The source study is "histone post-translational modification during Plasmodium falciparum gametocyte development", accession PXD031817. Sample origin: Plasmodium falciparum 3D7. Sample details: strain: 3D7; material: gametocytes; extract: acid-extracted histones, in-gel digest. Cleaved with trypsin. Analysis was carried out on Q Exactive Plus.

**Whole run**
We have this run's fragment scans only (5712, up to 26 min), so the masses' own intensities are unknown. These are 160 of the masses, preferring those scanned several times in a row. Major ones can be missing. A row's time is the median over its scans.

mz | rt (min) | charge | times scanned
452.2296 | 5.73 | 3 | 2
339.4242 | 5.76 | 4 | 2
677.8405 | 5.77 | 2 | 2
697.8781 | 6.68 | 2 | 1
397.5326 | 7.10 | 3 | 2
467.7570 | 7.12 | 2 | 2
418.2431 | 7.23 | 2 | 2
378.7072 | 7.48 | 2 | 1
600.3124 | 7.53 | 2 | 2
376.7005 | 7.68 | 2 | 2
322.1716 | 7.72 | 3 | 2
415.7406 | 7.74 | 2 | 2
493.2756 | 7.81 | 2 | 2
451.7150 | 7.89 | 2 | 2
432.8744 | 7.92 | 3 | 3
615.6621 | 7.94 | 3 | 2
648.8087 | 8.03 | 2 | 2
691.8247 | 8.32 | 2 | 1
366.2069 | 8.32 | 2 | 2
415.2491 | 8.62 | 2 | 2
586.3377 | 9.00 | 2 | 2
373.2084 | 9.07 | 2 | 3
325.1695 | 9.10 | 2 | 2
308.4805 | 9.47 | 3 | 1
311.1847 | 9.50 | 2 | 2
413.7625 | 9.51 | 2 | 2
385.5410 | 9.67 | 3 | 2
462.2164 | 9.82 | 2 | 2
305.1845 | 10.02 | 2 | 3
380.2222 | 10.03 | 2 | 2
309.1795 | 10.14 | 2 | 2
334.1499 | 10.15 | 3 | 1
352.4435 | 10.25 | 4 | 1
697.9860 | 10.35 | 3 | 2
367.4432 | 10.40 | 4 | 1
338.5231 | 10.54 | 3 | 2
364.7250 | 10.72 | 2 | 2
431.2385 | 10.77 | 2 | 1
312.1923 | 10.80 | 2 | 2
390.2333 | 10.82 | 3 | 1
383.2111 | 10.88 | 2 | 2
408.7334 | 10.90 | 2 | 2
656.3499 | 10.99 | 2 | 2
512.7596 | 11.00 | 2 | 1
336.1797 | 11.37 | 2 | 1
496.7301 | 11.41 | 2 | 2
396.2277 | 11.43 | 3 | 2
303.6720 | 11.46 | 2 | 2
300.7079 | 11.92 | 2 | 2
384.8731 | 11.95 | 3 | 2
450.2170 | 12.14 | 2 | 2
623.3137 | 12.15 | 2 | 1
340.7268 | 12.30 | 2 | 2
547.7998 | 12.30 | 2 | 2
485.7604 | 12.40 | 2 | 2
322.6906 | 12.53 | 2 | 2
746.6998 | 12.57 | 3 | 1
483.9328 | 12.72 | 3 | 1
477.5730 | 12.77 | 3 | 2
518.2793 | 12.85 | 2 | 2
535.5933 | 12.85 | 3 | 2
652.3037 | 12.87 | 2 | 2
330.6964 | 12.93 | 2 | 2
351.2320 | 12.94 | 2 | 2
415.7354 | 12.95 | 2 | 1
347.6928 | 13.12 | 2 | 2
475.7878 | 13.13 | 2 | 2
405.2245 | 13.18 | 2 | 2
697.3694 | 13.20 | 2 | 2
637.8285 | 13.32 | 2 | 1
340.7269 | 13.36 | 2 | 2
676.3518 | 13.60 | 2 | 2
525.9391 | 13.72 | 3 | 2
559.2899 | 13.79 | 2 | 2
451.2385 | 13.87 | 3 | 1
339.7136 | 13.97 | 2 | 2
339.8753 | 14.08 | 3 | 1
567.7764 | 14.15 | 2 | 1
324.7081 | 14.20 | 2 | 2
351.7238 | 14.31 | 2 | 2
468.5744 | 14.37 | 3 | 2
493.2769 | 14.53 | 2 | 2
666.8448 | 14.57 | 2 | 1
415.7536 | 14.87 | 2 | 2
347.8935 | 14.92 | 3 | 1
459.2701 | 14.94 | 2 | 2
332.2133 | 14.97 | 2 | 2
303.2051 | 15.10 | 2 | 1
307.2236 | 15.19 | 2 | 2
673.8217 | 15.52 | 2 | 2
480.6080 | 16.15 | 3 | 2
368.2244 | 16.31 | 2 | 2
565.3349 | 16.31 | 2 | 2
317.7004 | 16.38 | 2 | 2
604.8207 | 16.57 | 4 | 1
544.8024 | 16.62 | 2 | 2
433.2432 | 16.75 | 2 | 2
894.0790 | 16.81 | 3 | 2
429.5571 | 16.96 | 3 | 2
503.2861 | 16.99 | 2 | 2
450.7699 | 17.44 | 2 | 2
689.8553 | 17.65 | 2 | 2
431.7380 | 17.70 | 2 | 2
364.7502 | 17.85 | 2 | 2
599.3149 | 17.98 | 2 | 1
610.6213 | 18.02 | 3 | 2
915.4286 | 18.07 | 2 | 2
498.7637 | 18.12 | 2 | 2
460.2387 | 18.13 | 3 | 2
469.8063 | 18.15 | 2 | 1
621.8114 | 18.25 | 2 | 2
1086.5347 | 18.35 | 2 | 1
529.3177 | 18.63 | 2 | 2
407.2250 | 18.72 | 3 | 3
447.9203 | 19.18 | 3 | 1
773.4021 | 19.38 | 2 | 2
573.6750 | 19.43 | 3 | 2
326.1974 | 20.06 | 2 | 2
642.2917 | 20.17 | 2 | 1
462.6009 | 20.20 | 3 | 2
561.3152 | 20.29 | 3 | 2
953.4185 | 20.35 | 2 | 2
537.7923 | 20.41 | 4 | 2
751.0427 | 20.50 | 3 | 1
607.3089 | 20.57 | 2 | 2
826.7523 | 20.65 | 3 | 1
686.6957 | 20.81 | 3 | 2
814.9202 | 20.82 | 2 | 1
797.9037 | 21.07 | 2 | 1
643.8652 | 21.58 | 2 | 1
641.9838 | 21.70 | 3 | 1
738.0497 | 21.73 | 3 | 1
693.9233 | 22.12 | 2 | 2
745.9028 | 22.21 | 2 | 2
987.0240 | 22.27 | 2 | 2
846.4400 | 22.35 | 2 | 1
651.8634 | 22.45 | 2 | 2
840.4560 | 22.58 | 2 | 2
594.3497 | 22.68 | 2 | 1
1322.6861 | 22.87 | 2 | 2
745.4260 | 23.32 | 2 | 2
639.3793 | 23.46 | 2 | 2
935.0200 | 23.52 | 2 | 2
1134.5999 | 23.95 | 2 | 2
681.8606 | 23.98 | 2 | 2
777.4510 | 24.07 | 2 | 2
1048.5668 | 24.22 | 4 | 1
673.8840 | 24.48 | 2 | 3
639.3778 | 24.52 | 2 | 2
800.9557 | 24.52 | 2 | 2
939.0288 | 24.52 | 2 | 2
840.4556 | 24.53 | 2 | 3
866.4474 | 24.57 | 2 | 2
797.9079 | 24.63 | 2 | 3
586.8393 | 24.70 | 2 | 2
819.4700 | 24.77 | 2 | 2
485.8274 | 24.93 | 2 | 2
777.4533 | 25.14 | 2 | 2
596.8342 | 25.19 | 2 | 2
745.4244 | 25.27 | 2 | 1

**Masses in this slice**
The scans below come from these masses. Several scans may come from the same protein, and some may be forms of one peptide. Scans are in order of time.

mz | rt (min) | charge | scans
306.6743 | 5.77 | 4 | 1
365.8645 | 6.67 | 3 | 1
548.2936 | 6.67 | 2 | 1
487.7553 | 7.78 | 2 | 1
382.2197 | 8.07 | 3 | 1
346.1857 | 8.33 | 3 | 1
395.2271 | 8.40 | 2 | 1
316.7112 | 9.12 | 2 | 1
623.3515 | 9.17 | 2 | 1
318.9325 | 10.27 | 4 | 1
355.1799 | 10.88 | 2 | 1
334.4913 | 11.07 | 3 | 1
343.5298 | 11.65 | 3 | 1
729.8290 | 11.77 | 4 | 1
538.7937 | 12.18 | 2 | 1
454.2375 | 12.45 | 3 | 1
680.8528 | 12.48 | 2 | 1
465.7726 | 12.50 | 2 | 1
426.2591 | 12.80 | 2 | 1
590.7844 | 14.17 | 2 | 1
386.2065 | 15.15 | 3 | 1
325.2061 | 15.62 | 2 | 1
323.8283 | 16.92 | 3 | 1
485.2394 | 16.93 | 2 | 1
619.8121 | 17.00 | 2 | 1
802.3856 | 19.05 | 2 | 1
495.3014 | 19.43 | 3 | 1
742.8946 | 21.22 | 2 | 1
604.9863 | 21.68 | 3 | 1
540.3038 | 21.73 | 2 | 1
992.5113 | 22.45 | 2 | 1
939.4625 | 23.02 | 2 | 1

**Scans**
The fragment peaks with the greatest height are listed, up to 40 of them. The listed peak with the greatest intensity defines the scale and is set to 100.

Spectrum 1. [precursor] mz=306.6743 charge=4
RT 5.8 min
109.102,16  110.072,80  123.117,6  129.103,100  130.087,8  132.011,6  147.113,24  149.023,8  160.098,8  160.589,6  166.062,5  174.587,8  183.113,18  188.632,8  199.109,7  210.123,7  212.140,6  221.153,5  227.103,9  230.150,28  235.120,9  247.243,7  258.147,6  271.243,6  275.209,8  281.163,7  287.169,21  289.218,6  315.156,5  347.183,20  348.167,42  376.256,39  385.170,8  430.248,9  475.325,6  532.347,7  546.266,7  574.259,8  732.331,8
Interpreted peaks:
147.11 y(1)
275.21 y(2)
376.26 y(3)
188.63 y(3)++
475.33 y(4)
532.35 y(5)
430.25 y(8)++
287.17 y(8)+++
129.10 y(1)-H2O
130.09 y(1)-NH3
210.12 b(2)-H2O
347.18 b(3)-H2O
348.17 b(3)-NH3
174.59 b(3)-NH3++
574.26 b(5)-NH3
732.33 b(7)-NH3
199.11 PE-CO internal
212.14 TK-H2O internal
227.10 PE internal
230.15 TK internal
235.12 HP internal
258.15 TGV internal
385.17 PETG internal
110.07 imm H
Putative peptide: QVHPETGVTKK
Est. probability: 99%
From: Histone H2B (PF3D7_0714000, Q8IBV7)

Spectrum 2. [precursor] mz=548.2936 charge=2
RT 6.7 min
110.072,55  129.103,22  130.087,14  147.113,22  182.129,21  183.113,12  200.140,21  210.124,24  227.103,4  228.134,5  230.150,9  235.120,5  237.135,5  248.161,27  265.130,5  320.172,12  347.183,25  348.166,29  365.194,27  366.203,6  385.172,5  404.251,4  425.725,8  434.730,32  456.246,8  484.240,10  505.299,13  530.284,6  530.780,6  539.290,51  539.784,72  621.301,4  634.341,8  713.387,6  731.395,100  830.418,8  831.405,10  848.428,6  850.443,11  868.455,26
Against scan 1, the neutral mass is about 128.10 Da lighter. Recurring here: that scan's y(1). Moved by the same mass, divided by the ion's charge: that scan's y(3) to 248.16 (y(2) here), y(5) to 404.25 (y(4) here), y(8)++ to 366.20 (y(7)++ here).
Interpreted peaks:
147.11 y(1)
248.16 y(2)
404.25 y(4)
505.30 y(5)
634.34 y(6)
731.40 y(7)
366.20 y(7)++
868.46 y(8)
434.73 y(8)++
228.13 b(2)
365.19 b(3)
848.43 b(8)
129.10 y(1)-H2O
130.09 y(1)-NH3
230.15 y(2)-H2O
713.39 y(7)-H2O
850.44 y(8)-H2O
425.73 y(8)-H2O++
210.12 b(2)-H2O
347.18 b(3)-H2O
348.17 b(3)-NH3
830.42 b(8)-H2O
831.41 b(8)-NH3
200.14 a(2)
539.29 precursor-H2O++
539.78 precursor-NH3++
227.10 PE internal
235.12 HP internal
237.14 VH internal
385.17 PETG internal
484.24 PETGV internal
110.07 imm H
Putative peptide: QVHPETGVTK
Est. probability: 99%
From: Histone H2B (PF3D7_0714000, Q8IBV7)

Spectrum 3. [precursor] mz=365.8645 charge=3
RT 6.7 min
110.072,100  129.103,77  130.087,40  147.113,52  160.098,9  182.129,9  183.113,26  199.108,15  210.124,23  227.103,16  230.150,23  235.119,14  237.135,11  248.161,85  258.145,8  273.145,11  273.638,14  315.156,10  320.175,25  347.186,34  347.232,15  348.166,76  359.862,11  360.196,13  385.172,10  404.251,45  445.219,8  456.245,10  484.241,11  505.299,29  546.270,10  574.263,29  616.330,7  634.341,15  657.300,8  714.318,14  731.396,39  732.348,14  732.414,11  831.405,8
The same neutral mass as scan 2, in a different charge state and at about the same time. Shared peaks include that scan's y(1), y(2), y(4), y(5), y(6) and y(7).
Interpreted peaks:
147.11 y(1)
248.16 y(2)
347.23 y(3)
404.25 y(4)
505.30 y(5)
634.34 y(6)
731.40 y(7)
129.10 y(1)-H2O
130.09 y(1)-NH3
230.15 y(2)-H2O
616.33 y(6)-H2O
210.12 b(2)-H2O
347.19 b(3)-H2O
348.17 b(3)-NH3
445.22 b(4)-NH3
574.26 b(5)-NH3
831.41 b(8)-NH3
359.86 precursor-H2O+++
199.11 PE-CO internal
227.10 PE internal
235.12 HP internal
237.14 VH internal
258.15 TGV internal
385.17 PETG internal
484.24 PETGV internal
110.07 imm H
360.20 precursor-H2O+++ M+1
Putative peptide: QVHPETGVTK
Est. probability: 99%
From: Histone H2B (PF3D7_0714000, Q8IBV7)

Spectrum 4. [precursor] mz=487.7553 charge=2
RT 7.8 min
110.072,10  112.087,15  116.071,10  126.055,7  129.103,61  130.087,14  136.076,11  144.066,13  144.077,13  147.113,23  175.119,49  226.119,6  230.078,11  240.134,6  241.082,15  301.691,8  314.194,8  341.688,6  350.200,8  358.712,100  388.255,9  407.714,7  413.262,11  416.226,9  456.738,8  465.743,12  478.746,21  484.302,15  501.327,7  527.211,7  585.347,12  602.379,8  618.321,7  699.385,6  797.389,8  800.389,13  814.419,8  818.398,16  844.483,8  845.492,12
Interpreted peaks:
175.12 y(1)
501.33 y(4)
602.38 y(5)
301.69 y(5)++
358.71 y(6)++
416.23 y(7)++
144.07 b(1)
800.39 b(7)
314.19 y(2)-NH3
413.26 y(3)-NH3
484.30 y(4)-NH3
585.35 y(5)-NH3
699.39 y(6)-NH3
350.20 y(6)-NH3++
814.42 y(7)-NH3
407.71 y(7)-NH3++
241.08 b(2)-H2O
527.21 b(5)-H2O
116.07 a(1)
478.75 precursor-H2O++
230.08 DN internal
112.09 imm R-NH3
Putative peptide: [Acetyl]-TDNTAVRR
Est. probability: 95%
From: Centrin-2 (PF3D7_1446600, Q8IL07)

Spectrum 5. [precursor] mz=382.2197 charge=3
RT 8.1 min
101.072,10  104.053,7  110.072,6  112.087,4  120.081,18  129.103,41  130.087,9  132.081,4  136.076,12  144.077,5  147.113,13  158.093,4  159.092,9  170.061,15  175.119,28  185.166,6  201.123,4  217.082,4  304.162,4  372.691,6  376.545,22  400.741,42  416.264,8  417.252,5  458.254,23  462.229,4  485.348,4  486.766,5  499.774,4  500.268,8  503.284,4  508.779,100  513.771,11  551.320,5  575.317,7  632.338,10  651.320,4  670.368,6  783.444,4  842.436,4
Interpreted peaks:
175.12 y(1)
304.16 y(2)
400.74 y(6)++
508.78 y(8)++
158.09 y(1)-NH3
670.37 y(5)-NH3
783.44 y(6)-NH3
499.77 y(8)-H2O++
500.27 y(8)-NH3++
376.55 precursor-NH3+++
217.08 TD internal
112.09 imm R-NH3
Putative peptide: KTDLNRLER
Est. probability: 98%
From: T-complex protein 1 subunit gamma (PF3D7_1229500, Q8I5C4)

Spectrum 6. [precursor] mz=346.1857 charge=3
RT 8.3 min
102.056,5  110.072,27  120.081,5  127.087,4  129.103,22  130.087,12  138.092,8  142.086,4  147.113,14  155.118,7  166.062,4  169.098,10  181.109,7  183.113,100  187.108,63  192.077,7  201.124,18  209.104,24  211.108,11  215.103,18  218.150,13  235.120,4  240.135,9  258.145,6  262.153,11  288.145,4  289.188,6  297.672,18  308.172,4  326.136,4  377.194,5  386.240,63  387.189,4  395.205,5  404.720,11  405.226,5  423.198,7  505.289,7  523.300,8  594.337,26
Interpreted peaks:
147.11 y(1)
218.15 y(2)
289.19 y(3)
386.24 y(4)
523.30 y(5)
262.15 y(5)++
594.34 y(6)
297.67 y(6)++
404.72 y(8)++
129.10 y(1)-H2O
130.09 y(1)-NH3
211.11 b(2)-H2O
326.14 b(3)-H2O
102.06 a(1)
201.12 a(2)
169.10 PA internal
181.11 AH-CO internal
187.11 VD-CO internal
209.10 AH internal
215.10 VD internal
235.12 HP internal
240.14 PAA internal
308.17 VAH internal
377.19 AHPA internal
405.23 VAHP internal
423.20 DVAH internal
110.07 imm H
Putative peptide: EVDVAHPAAK
Est. probability: 99%
From: T-complex protein 1 subunit gamma (PF3D7_1229500, Q8I5C4)

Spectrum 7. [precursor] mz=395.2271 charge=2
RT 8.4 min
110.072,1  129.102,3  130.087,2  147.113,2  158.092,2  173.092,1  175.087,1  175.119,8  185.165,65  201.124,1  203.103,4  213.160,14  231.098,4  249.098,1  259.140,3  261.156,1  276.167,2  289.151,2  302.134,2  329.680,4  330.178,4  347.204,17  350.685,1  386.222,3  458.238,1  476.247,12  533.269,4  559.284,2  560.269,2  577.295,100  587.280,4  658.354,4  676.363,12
Interpreted peaks:
175.12 y(1)
276.17 y(2)
347.20 y(3)
476.25 y(4)
577.30 y(5)
289.15 y(5)++
676.36 y(6)
213.16 b(2)
158.09 y(1)-NH3
259.14 y(2)-NH3
330.18 y(3)-NH3
458.24 y(4)-H2O
559.28 y(5)-H2O
560.27 y(5)-NH3
658.35 y(6)-H2O
329.68 y(6)-H2O++
185.17 a(2)
386.22 precursor-H2O++
173.09 AT internal
201.12 VT internal
203.10 TE-CO internal
231.10 TE internal
302.13 TEA internal
Putative peptide: LVTEATR
Est. probability: 99%
From: Histone H2B (PF3D7_0714000, Q8IBV7)

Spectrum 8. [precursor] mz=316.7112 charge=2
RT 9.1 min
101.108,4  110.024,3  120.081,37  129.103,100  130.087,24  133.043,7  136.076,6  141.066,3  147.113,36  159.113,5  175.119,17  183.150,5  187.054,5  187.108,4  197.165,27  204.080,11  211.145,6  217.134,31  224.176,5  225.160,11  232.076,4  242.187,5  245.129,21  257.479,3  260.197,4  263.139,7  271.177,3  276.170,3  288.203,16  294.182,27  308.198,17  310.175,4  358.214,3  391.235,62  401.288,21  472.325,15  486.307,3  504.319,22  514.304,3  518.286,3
Interpreted peaks: -
Putative peptide: not identified

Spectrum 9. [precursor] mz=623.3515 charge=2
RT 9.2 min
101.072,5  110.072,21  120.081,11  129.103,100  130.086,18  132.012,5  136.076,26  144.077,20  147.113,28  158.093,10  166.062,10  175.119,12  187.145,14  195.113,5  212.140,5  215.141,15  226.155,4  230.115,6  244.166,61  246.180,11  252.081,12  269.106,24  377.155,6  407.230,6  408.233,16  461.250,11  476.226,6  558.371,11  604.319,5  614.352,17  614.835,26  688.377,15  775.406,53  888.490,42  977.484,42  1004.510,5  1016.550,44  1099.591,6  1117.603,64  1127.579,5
Interpreted peaks:
175.12 y(1)
461.25 y(4)
688.38 y(6)
775.41 y(7)
888.49 y(8)
1016.55 y(9)
1117.60 y(10)
158.09 y(1)-NH3
1099.59 y(10)-H2O
212.14 b(2)-H2O
614.35 precursor-H2O++
614.84 precursor-NH3++
101.07 imm Q
Putative peptide: KTQLSNIQASR
Est. probability: 99%
From: T-complex protein 1 subunit gamma (PF3D7_1229500, Q8I5C4)

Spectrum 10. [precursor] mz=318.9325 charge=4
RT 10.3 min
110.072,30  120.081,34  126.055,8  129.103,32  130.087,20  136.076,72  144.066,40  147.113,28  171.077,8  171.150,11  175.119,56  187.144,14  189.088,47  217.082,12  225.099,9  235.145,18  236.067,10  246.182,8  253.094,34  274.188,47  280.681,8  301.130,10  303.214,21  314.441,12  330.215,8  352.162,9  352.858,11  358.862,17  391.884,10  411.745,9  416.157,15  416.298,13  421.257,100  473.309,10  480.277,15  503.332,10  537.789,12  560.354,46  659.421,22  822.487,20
Interpreted peaks:
175.12 y(1)
303.21 y(2)
416.30 y(3)
503.33 y(4)
560.35 y(5)
280.68 y(5)++
659.42 y(6)
330.22 y(6)++
822.49 y(7)
411.75 y(7)++
480.28 y(8)++
537.79 y(9)++
358.86 y(9)+++
391.88 y(10)+++
171.15 a(2)
225.10 DH-CO internal
253.09 DH internal
301.13 HY internal
352.16 VDH internal
416.16 DHY internal
110.07 imm H
136.08 imm Y
Putative peptide: VVDHYVGSLKR
Est. probability: 99%
From: Uncharacterized protein (PF3D7_0501000, Q8I490)

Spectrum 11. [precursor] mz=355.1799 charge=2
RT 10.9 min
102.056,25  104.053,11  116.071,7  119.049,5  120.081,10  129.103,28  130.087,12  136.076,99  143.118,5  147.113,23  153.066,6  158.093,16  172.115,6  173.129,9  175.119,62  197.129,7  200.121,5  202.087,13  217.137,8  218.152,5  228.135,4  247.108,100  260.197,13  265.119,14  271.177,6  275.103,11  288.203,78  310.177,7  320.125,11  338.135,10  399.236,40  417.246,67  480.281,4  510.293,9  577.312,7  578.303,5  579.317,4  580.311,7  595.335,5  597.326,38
Interpreted peaks: -
Putative peptide: none found

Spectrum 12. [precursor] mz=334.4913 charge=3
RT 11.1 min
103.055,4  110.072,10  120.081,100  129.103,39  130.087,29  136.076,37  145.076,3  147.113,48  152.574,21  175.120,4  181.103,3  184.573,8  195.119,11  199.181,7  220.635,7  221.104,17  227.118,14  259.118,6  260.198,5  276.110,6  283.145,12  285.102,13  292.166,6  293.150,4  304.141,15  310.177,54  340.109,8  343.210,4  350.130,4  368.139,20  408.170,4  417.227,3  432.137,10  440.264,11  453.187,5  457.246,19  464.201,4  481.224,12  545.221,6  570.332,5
Interpreted peaks:
147.11 y(1)
310.18 y(2)
457.25 y(3)
570.33 y(4)
285.10 b(2)
432.14 b(3)
545.22 b(4)
129.10 y(1)-H2O
130.09 y(1)-NH3
292.17 y(2)-H2O
293.15 y(2)-NH3
221.10 b(2)-CH4SO
368.14 b(3)-CH4SO
481.22 b(4)-CH4SO
110.07 imm H
120.08 imm F
136.08 imm Y
Putative peptide: M[Oxidation]HM[Oxidation]LFYK
Est. probability: 95%
From: Aquaglyceroporin (AQP, Q8II36)

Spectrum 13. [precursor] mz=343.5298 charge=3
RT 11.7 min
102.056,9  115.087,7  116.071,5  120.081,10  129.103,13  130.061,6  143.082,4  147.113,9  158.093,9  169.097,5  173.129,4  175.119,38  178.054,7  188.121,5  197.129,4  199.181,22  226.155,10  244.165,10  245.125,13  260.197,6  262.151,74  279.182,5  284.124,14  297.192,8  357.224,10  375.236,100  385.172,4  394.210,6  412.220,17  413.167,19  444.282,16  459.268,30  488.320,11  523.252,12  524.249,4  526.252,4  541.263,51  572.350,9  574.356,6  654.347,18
Interpreted peaks:
175.12 y(1)
262.15 y(2)
375.24 y(3)
188.12 y(3)++
488.32 y(4)
226.16 b(2)
297.19 b(3)
412.22 b(4)
541.26 b(5)
654.35 b(6)
158.09 y(1)-NH3
245.13 y(2)-NH3
357.22 y(3)-H2O
279.18 b(3)-H2O
394.21 b(4)-H2O
523.25 b(5)-H2O
169.10 PA internal
284.12 PAD internal
413.17 PADE internal
526.25 PADEL internal
102.06 imm E
Putative peptide: KPADELLSR
Est. probability: 99%
From: V-type proton ATPase subunit (PF3D7_1464700, Q8IKJ0)

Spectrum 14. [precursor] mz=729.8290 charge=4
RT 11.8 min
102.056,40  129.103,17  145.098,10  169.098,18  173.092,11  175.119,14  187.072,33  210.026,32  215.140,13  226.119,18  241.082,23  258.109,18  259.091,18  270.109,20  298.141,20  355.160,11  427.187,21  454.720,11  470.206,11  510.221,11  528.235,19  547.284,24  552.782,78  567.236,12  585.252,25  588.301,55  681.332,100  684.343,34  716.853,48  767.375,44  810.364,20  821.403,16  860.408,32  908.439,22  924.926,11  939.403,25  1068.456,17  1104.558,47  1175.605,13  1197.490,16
Interpreted peaks: -
Putative peptide: none found

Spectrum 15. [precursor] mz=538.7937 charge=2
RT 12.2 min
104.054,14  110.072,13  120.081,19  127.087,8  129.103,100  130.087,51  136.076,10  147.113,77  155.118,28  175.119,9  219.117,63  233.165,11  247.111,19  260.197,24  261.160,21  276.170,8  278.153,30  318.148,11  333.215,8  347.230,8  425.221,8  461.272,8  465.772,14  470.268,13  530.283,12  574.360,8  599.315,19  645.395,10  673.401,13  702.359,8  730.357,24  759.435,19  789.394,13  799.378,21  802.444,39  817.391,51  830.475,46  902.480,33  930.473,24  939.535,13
Interpreted peaks:
147.11 y(1)
333.22 y(3)
461.27 y(4)
574.36 y(5)
645.40 y(6)
759.44 y(7)
830.48 y(8)
247.11 b(2)
318.15 b(3)
930.47 b(9)
129.10 y(1)-H2O
130.09 y(1)-NH3
219.12 a(2)
902.48 a(9)
530.28 precursor-NH3++
104.05 imm M
Putative peptide: M[Oxidation]VANAIQSVK
Est. probability: 99%
From: T-complex protein 1 subunit alpha (PF3D7_1132200, Q8II43)

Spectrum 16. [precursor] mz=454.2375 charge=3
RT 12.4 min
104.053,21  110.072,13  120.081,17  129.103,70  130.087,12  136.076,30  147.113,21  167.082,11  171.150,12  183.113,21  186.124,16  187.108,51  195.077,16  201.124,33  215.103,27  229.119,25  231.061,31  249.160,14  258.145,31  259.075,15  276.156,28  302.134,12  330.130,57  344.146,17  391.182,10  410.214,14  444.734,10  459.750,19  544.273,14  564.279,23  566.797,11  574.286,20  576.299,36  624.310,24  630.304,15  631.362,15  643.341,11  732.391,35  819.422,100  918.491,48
Interpreted peaks:
147.11 y(1)
276.16 y(2)
391.18 y(3)
576.30 y(5)
732.39 y(7)
819.42 y(8)
410.21 y(8)++
918.49 y(9)
459.75 y(9)++
566.80 y(11)++
624.31 y(12)++
229.12 b(2)
344.15 b(3)
129.10 y(1)-H2O
130.09 y(1)-NH3
258.15 y(2)-H2O
201.12 a(2)
186.12 GK internal
187.11 VS internal
215.10 DV internal
231.06 DD internal
330.13 DDV internal
Putative peptide: IDDVVSGVGKDEK
Est. probability: 99%
From: T-complex protein 1 subunit gamma (PF3D7_1229500, Q8I5C4)

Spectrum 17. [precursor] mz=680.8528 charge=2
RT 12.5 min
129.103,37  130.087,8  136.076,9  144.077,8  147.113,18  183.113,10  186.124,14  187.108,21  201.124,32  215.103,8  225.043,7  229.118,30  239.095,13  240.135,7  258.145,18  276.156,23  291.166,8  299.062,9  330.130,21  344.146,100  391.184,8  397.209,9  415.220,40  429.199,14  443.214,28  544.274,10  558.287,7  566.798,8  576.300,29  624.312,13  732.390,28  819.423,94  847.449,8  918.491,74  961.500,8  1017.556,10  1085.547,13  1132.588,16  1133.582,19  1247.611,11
Same neutral mass as scan 16, in a different charge state and at about the same time. The peaks in common include scan 16's y(2), y(3), y(5), y(7), y(8), y(9), y(11)++ and y(12)++.
Interpreted peaks:
147.11 y(1)
276.16 y(2)
391.18 y(3)
576.30 y(5)
732.39 y(7)
819.42 y(8)
918.49 y(9)
1017.56 y(10)
1132.59 y(11)
566.80 y(11)++
1247.61 y(12)
624.31 y(12)++
229.12 b(2)
344.15 b(3)
443.21 b(4)
1085.55 b(11)
129.10 y(1)-H2O
130.09 y(1)-NH3
258.15 y(2)-H2O
558.29 y(5)-H2O
201.12 a(2)
415.22 a(4)
186.12 GK internal
187.11 VS internal
215.10 DV internal
330.13 DDV internal
429.20 DDVV internal
1133.58 y(11) M+1
Putative peptide: IDDVVSGVGKDEK
Est. probability: 99%
From: T-complex protein 1 subunit gamma (PF3D7_1229500, Q8I5C4)

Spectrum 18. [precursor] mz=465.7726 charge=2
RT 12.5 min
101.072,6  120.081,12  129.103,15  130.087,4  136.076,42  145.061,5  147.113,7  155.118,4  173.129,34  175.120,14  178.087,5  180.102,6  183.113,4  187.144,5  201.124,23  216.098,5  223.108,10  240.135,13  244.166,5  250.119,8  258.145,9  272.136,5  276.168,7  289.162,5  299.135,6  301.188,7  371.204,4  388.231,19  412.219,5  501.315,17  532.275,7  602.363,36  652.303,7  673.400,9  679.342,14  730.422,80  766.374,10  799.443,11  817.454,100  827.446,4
Interpreted peaks:
175.12 y(1)
289.16 y(2)
388.23 y(3)
501.32 y(4)
602.36 y(5)
673.40 y(6)
730.42 y(7)
817.45 y(8)
201.12 b(2)
258.15 b(3)
272.14 y(2)-NH3
371.20 y(3)-NH3
799.44 y(8)-H2O
183.11 b(2)-H2O
240.14 b(3)-H2O
412.22 b(5)-H2O
173.13 a(2)
145.06 SG internal
216.10 SGA internal
Putative peptide: ISGATIVNR
Est. probability: 99%
From: T-complex protein 1 subunit gamma (PF3D7_1229500, Q8I5C4)

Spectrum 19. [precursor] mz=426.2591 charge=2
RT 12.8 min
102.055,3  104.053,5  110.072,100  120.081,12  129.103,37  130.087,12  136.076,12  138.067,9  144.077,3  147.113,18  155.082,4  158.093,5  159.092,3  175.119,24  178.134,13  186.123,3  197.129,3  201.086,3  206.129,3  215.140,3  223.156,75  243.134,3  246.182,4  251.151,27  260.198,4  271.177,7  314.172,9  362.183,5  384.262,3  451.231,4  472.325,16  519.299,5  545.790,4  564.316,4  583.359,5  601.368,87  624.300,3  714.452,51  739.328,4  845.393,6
Interpreted peaks:
175.12 y(1)
472.33 y(4)
601.37 y(5)
714.45 y(6)
251.15 b(2)
451.23 b(4)
564.32 b(5)
158.09 y(1)-NH3
271.18 y(2)-NH3
384.26 y(3)-NH3
583.36 y(5)-H2O
362.18 b(3)-H2O
223.16 a(2)
201.09 EA internal
215.14 IE-CO internal
243.13 IE internal
314.17 IEA internal
102.06 imm E
110.07 imm H
Putative peptide: HIEALLR
Est. probability: 99%
From: Eukaryotic translation initiation factor 2 subunit beta (PF3D7_1010600, Q8IJT9)

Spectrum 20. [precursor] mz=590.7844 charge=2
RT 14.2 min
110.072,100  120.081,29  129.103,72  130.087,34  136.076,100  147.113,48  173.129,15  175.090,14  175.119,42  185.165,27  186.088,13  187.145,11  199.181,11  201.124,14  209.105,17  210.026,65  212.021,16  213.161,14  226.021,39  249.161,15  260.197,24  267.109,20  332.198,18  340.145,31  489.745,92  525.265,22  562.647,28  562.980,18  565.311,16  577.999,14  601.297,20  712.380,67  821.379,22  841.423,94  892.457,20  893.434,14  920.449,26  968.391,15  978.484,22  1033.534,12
Interpreted peaks:
175.12 y(1)
565.31 y(4)
712.38 y(5)
841.42 y(6)
978.48 y(7)
489.75 y(7)++
525.27 y(8)++
340.15 b(3)
175.09 a(2)
209.11 AH internal
267.11 HE internal
110.07 imm H
120.08 imm F
136.08 imm Y
Putative peptide: MAHEFNYIR
Est. probability: 99%
From: V-type proton ATPase subunit (PF3D7_1464700, Q8IKJ0)
Apparently also in the isolation window: RLSEDYGVLK, charge 2, m/z 590.32; its peaks: y(1) 147.11, y(2) 260.20, b(5) 601.30, b(7) 821.38, b(8) 920.45, b(9) 1033.53

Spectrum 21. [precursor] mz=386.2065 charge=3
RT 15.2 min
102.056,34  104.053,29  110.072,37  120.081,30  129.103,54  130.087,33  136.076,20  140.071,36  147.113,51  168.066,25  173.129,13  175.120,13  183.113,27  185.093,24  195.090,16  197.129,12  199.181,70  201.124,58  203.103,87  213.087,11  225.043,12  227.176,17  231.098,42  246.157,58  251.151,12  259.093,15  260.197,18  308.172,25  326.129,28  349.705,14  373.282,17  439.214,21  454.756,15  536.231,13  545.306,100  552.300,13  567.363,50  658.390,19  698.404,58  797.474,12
Interpreted peaks:
147.11 y(1)
260.20 y(2)
373.28 y(3)
567.36 y(5)
698.40 y(6)
349.71 y(6)++
797.47 y(7)
231.10 b(2)
129.10 y(1)-H2O
130.09 y(1)-NH3
454.76 y(8)-H2O++
213.09 b(2)-H2O
203.10 a(2)
308.17 GHI internal
326.13 MGH internal
439.21 MGHI internal
102.06 imm E
104.05 imm M
110.07 imm H
Putative peptide: TEEVMGHILK
Est. probability: 99%
From: V-type proton ATPase subunit (PF3D7_1464700, Q8IKJ0)

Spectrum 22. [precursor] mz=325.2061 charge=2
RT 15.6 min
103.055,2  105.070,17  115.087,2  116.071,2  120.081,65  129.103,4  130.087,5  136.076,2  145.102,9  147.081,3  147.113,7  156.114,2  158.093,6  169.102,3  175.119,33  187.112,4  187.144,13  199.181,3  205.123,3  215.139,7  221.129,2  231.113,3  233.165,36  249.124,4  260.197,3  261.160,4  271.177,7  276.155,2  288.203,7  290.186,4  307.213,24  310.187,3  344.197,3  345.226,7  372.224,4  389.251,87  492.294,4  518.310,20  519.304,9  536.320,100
Interpreted peaks: -
Putative peptide: none found

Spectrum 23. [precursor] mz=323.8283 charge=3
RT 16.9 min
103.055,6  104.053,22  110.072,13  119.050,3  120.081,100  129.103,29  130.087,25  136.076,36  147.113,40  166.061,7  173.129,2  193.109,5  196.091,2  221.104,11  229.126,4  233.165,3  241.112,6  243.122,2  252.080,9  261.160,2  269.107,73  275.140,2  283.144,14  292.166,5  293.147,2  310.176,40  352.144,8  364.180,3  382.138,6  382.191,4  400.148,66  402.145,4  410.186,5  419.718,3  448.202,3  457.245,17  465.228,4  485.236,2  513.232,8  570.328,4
Relative to scan 12, the neutral mass is about 31.99 Da lighter. Recurring here: that scan's y(1), y(2), y(3) and y(4). Shifted by that mass: that scan's b(3) to 400.15, b(4) to 513.23.
Interpreted peaks:
147.11 y(1)
310.18 y(2)
457.25 y(3)
229.13 y(3)++
570.33 y(4)
419.72 y(6)++
269.11 b(2)
400.15 b(3)
513.23 b(4)
129.10 y(1)-H2O
130.09 y(1)-NH3
292.17 y(2)-H2O
293.15 y(2)-NH3
382.14 b(3)-H2O
241.11 a(2)
485.24 precursor++
233.17 LF-CO internal
261.16 LF internal
382.19 HML internal
104.05 imm M
110.07 imm H
120.08 imm F
136.08 imm Y
Putative peptide: MHMLFYK
Est. probability: 99%
From: Aquaglyceroporin (AQP, Q8II36)

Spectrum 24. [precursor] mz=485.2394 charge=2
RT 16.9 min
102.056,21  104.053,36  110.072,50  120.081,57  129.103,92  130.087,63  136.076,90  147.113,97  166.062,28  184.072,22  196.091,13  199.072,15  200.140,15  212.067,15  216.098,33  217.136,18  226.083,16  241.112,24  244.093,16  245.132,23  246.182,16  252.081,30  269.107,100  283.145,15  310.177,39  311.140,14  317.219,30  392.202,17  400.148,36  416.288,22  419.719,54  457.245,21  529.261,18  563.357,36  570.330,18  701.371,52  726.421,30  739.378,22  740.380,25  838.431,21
The same neutral mass as scan 23, in a different charge state and at about the same time. The peaks in common include that scan's b(2), b(3), y(1), y(2), y(3), y(4) and y(6)++.
Interpreted peaks:
147.11 y(1)
310.18 y(2)
457.25 y(3)
570.33 y(4)
701.37 y(5)
838.43 y(6)
419.72 y(6)++
269.11 b(2)
400.15 b(3)
129.10 y(1)-H2O
130.09 y(1)-NH3
241.11 a(2)
217.14 ML-CO internal
245.13 ML internal
283.15 FY-CO internal
311.14 FY internal
392.20 MLF internal
529.26 HMLF internal
104.05 imm M
110.07 imm H
120.08 imm F
136.08 imm Y
Putative peptide: MHMLFYK
Est. probability: 99%
From: Aquaglyceroporin (AQP, Q8II36)

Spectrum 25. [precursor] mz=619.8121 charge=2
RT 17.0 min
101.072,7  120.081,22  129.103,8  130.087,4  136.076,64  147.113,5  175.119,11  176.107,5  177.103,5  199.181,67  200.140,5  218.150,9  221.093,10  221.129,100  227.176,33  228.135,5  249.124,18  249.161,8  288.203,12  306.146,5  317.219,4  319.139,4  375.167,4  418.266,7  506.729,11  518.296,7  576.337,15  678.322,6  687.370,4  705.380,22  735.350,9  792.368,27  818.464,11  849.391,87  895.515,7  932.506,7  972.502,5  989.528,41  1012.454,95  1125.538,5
Interpreted peaks:
175.12 y(1)
288.20 y(2)
518.30 y(4)
678.32 y(5)
735.35 y(6)
792.37 y(7)
849.39 y(8)
1012.45 y(9)
506.73 y(9)++
1125.54 y(10)
227.18 b(2)
199.18 a(2)
221.09 YG internal
136.08 imm Y
Putative peptide: LLYGGGC[Carbamidomethyl]TEIR
Est. probability: 99%
From: T-complex protein 1 subunit gamma (PF3D7_1229500, Q8I5C4)
Apparently also in the isolation window: TFGNLESATVAK, charge 2, m/z 619.33; its peaks: y(1) 147.11, y(2) 218.15, b(2) 249.12, b(3) 306.15, y(3) 317.22, y(4) 418.27, y(6) 576.34, y(7) 705.38, y(8) 818.46, y(9) 932.51, y(10) 989.53

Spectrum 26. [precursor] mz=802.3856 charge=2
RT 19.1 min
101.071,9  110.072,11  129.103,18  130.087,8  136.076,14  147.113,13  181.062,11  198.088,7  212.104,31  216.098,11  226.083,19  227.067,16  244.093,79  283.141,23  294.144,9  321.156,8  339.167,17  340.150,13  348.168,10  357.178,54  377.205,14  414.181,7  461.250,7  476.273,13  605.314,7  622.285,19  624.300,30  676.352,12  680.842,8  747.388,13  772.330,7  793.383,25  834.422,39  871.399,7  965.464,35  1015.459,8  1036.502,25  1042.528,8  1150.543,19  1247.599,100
Interpreted peaks:
147.11 y(1)
377.21 y(3)
476.27 y(4)
605.31 y(5)
676.35 y(6)
747.39 y(7)
834.42 y(8)
965.46 y(9)
1036.50 y(10)
1150.54 y(11)
1247.60 y(12)
624.30 y(12)++
680.84 y(13)++
244.09 b(2)
357.18 b(3)
129.10 y(1)-H2O
130.09 y(1)-NH3
226.08 b(2)-H2O
227.07 b(2)-NH3
339.17 b(3)-H2O
340.15 b(3)-NH3
622.29 b(6)-NH3
101.07 a(1)
216.10 a(2)
793.38 precursor-H2O++
212.10 PN internal
283.14 PNA internal
414.18 PNAM internal
Putative peptide: QDLPNAMSAAEVTEK
Est. probability: 99%
From: ADP-ribosylation factor 1 (ARF1, Q7KQL3)

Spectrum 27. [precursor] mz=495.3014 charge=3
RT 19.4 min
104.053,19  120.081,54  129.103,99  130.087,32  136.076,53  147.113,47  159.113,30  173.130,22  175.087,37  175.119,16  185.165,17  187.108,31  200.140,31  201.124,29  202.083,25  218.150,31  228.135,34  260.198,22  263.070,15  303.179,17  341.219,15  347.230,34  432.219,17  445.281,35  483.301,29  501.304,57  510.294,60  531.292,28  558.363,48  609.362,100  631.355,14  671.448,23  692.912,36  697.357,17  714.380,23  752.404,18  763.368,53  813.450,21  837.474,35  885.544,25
Interpreted peaks:
147.11 y(1)
218.15 y(2)
445.28 y(4)
558.36 y(5)
671.45 y(6)
885.54 y(8)
692.91 y(13)++
187.11 b(2)
714.38 b(7)
813.45 b(8)
129.10 y(1)-H2O
130.09 y(1)-NH3
200.14 y(2)-H2O
201.12 y(2)-NH3
697.36 b(7)-NH3
159.11 a(2)
341.22 IIN internal
Putative peptide: VSNLGKDVIINIAK
Est. probability: 99%
From: T-complex protein 1 subunit alpha (PF3D7_1132200, Q8II43)

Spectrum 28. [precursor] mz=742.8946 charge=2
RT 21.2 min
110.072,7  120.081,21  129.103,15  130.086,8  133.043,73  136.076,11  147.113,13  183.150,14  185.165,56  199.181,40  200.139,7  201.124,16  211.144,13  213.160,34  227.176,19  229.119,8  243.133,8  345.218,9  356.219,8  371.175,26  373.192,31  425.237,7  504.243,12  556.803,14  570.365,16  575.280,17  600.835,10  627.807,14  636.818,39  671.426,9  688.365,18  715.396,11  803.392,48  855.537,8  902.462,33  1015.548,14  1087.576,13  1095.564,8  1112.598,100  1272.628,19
Interpreted peaks:
147.11 y(1)
504.24 y(4)
575.28 y(5)
688.37 y(6)
803.39 y(7)
902.46 y(8)
1015.55 y(9)
1112.60 y(10)
556.80 y(10)++
1272.63 y(11)
636.82 y(11)++
213.16 b(2)
373.19 b(3)
129.10 y(1)-H2O
130.09 y(1)-NH3
1095.56 y(10)-NH3
627.81 y(11)-H2O++
185.17 a(2)
183.15 PL-CO internal
201.12 DL-CO internal
211.14 PL internal
229.12 DL internal
371.18 IC[Carbamidomethyl]P internal
133.04 imm C(cam)
Putative peptide: VIC[Carbamidomethyl]PLVDLANNEK
Est. probability: 99%
From: Aquaglyceroporin (AQP, Q8II36)

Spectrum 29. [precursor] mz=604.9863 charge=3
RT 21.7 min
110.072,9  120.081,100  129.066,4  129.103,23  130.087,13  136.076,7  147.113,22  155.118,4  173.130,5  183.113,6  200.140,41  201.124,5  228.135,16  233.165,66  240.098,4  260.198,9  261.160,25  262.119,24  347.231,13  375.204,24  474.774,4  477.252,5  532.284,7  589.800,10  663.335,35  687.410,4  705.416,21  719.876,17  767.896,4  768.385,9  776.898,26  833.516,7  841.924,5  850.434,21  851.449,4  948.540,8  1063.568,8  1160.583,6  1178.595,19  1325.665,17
Interpreted peaks:
147.11 y(1)
260.20 y(2)
347.23 y(3)
705.42 y(7)
833.52 y(8)
948.54 y(9)
474.77 y(9)++
1063.57 y(10)
532.28 y(10)++
1178.60 y(11)
589.80 y(11)++
1325.67 y(12)
663.34 y(12)++
719.88 y(13)++
776.90 y(14)++
850.43 y(15)++
261.16 b(2)
375.20 b(3)
129.10 y(1)-H2O
130.09 y(1)-NH3
687.41 y(7)-H2O
1160.58 y(11)-H2O
767.90 y(14)-H2O++
841.92 y(15)-NH3++
233.17 a(2)
173.13 SI-CO internal
183.11 SI-H2O internal
200.14 NL-CO internal
201.12 SI internal
228.14 NL internal
262.12 FN internal
120.08 imm F
Putative peptide: IFNLFDDDKTGSISLK
Est. probability: 99%
From: Centrin-2 (PF3D7_1446600, Q8IL07)

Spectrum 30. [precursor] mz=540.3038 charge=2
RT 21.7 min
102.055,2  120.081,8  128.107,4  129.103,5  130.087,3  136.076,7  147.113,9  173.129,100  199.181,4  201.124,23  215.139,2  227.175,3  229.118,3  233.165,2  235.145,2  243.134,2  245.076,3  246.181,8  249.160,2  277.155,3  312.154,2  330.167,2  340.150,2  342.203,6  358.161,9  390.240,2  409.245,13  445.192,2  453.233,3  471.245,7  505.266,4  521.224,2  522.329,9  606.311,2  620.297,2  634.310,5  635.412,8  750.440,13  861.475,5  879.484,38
Interpreted peaks:
147.11 y(1)
246.18 y(2)
409.25 y(3)
522.33 y(4)
635.41 y(5)
750.44 y(6)
879.48 y(7)
201.12 b(2)
330.17 b(3)
445.19 b(4)
129.10 y(1)-H2O
130.09 y(1)-NH3
861.48 y(7)-H2O
312.15 b(3)-H2O
173.13 a(2)
199.18 IL-CO internal
215.14 LE-CO internal
227.18 IL internal
229.12 DI internal
243.13 LE internal
245.08 ED internal
249.16 LY-CO internal
277.16 LY internal
340.15 LED-H2O internal
342.20 DIL internal
358.16 LED internal
390.24 ILY internal
471.25 LEDI internal
505.27 DILY internal
102.06 imm E
136.08 imm Y
Putative peptide: SLEDILYVK
Est. probability: 99%
From: V-type proton ATPase subunit (PF3D7_1464700, Q8IKJ0)

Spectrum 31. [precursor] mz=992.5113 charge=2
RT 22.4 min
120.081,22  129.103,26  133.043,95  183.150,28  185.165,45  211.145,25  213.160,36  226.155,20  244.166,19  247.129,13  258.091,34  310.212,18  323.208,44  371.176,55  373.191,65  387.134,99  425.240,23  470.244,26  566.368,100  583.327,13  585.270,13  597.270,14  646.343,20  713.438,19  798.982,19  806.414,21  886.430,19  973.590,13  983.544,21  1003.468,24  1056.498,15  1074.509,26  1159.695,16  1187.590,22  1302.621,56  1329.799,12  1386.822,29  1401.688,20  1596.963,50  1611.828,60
Compared with scan 28, this peptide measures about 499.23 Da heavier. Recurring here: that scan's b(2) and b(3). Moved by the same mass: that scan's y(1) to 646.34 (y(6) here), y(4) to 1003.47 (y(9) here), y(5) to 1074.51 (y(10) here), y(6) to 1187.59 (y(11) here), y(7) to 1302.62 (y(12) here).
Interpreted peaks:
247.13 y(2)
646.34 y(6)
1003.47 y(9)
1074.51 y(10)
1187.59 y(11)
1302.62 y(12)
1401.69 y(13)
1611.83 y(15)
806.41 y(15)++
886.43 y(16)++
213.16 b(2)
373.19 b(3)
470.24 b(4)
583.33 b(5)
1056.50 y(10)-H2O
185.17 a(2)
310.21 PLV internal
371.18 IC[Carbamidomethyl]P internal
425.24 PLVD internal
133.04 imm C(cam)
Putative peptide: VIC[Carbamidomethyl]PLVDLANNEKDGVDL
Est. probability: 99%
From: Aquaglyceroporin (AQP, Q8II36)

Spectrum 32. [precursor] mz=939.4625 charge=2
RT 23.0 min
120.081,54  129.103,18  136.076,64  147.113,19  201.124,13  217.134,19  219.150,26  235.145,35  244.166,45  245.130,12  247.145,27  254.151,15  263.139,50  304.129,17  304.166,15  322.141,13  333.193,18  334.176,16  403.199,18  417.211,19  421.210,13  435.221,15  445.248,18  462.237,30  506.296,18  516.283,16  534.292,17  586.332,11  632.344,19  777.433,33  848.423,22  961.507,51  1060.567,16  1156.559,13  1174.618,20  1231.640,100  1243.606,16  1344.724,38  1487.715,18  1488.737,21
Interpreted peaks:
147.11 y(1)
333.19 y(2)
777.43 y(6)
1156.56 y(9)
1243.61 y(10)
1487.72 y(12)
247.15 b(2)
304.17 b(3)
129.10 y(1)-H2O
219.15 a(2)
445.25 PSFI internal
120.08 imm F
136.08 imm Y
Putative peptide: VFGSPFSDTYPSFIWK
Est. probability: 99%
From: Cytochrome b-c1 complex subunit 9, putative (PF3D7_0622600, C0H4H6)

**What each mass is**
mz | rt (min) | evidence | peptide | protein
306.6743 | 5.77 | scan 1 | QVHPETGVTKK | Histone H2B (Q8IBV7)
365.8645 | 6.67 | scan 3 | QVHPETGVTK | Histone H2B (Q8IBV7)
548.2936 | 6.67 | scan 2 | QVHPETGVTK | Histone H2B (Q8IBV7)
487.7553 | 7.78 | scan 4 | [Acetyl]-TDNTAVRR | Centrin-2 (Q8IL07)
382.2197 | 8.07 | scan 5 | KTDLNRLER | T-complex protein 1 subunit gamma (Q8I5C4)
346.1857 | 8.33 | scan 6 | EVDVAHPAAK | T-complex protein 1 subunit gamma (Q8I5C4)
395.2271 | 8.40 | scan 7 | LVTEATR | Histone H2B (Q8IBV7)
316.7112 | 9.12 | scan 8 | no label | -
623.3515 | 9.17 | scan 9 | KTQLSNIQASR | T-complex protein 1 subunit gamma (Q8I5C4)
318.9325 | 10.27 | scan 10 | VVDHYVGSLKR | Uncharacterized protein (Q8I490)
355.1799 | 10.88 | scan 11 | no label | -
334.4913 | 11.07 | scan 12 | M[Oxidation]HM[Oxidation]LFYK | AQP
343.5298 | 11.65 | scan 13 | KPADELLSR | V-type proton ATPase subunit (Q8IKJ0)
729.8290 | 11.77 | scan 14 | no label | -
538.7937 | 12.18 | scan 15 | M[Oxidation]VANAIQSVK | T-complex protein 1 subunit alpha (Q8II43)
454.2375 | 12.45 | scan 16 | IDDVVSGVGKDEK | T-complex protein 1 subunit gamma (Q8I5C4)
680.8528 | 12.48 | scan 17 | IDDVVSGVGKDEK | T-complex protein 1 subunit gamma (Q8I5C4)
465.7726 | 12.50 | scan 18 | ISGATIVNR | T-complex protein 1 subunit gamma (Q8I5C4)
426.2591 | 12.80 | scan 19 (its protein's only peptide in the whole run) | HIEALLR | Eukaryotic translation initiation factor 2 subunit beta (Q8IJT9) (rests on one peptide)
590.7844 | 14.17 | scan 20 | MAHEFNYIR | V-type proton ATPase subunit (Q8IKJ0)
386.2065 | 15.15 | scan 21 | TEEVMGHILK | V-type proton ATPase subunit (Q8IKJ0)
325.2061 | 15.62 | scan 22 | no label | -
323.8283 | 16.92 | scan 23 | MHMLFYK | AQP
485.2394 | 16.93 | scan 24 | MHMLFYK | AQP
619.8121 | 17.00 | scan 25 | LLYGGGC[Carbamidomethyl]TEIR | T-complex protein 1 subunit gamma (Q8I5C4)
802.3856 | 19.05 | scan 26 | QDLPNAMSAAEVTEK | ARF1
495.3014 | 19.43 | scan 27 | VSNLGKDVIINIAK | T-complex protein 1 subunit alpha (Q8II43)
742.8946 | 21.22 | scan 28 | VIC[Carbamidomethyl]PLVDLANNEK | AQP
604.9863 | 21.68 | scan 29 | IFNLFDDDKTGSISLK | Centrin-2 (Q8IL07)
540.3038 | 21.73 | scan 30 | SLEDILYVK | V-type proton ATPase subunit (Q8IKJ0)
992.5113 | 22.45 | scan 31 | VIC[Carbamidomethyl]PLVDLANNEKDGVDL | AQP
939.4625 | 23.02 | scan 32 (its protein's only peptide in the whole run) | VFGSPFSDTYPSFIWK | Cytochrome b-c1 complex subunit 9, putative (C0H4H6) (rests on one peptide)

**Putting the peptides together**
- Scans 1, 2, 3 and 7: 3 peptides of Histone H2B (PF3D7_0714000, Q8IBV7). These scans cover residues 44-54 and 70-76 of its 123 residues.
- Scans 4 and 29: 2 peptides of Centrin-2 (PF3D7_1446600, Q8IL07). These scans cover residues 2-9 and 105-120 of its 168 residues.
- Scans 5, 6, 9, 16, 17, 18 and 25: 6 peptides of T-complex protein 1 subunit gamma (PF3D7_1229500, Q8I5C4). These scans cover residues 22-32, 70-79, 319-336, 409-419 and 521-533 of its 542 residues.
- Scans 12, 23, 24, 28 and 31: 3 peptides of Aquaglyceroporin (AQP, Q8II36). These scans cover residues 1-7 and 241-258 of its 258 residues.
- Scans 13, 20, 21 and 30: 4 peptides of V-type proton ATPase subunit (PF3D7_1464700, Q8IKJ0). These scans cover residues 75-83, 117-125, 214-223 and 316-324 of its 382 residues.
- Scans 15 and 27: 2 peptides of T-complex protein 1 subunit alpha (PF3D7_1132200, Q8II43). These scans cover residues 138-151 and 169-178 of its 544 residues.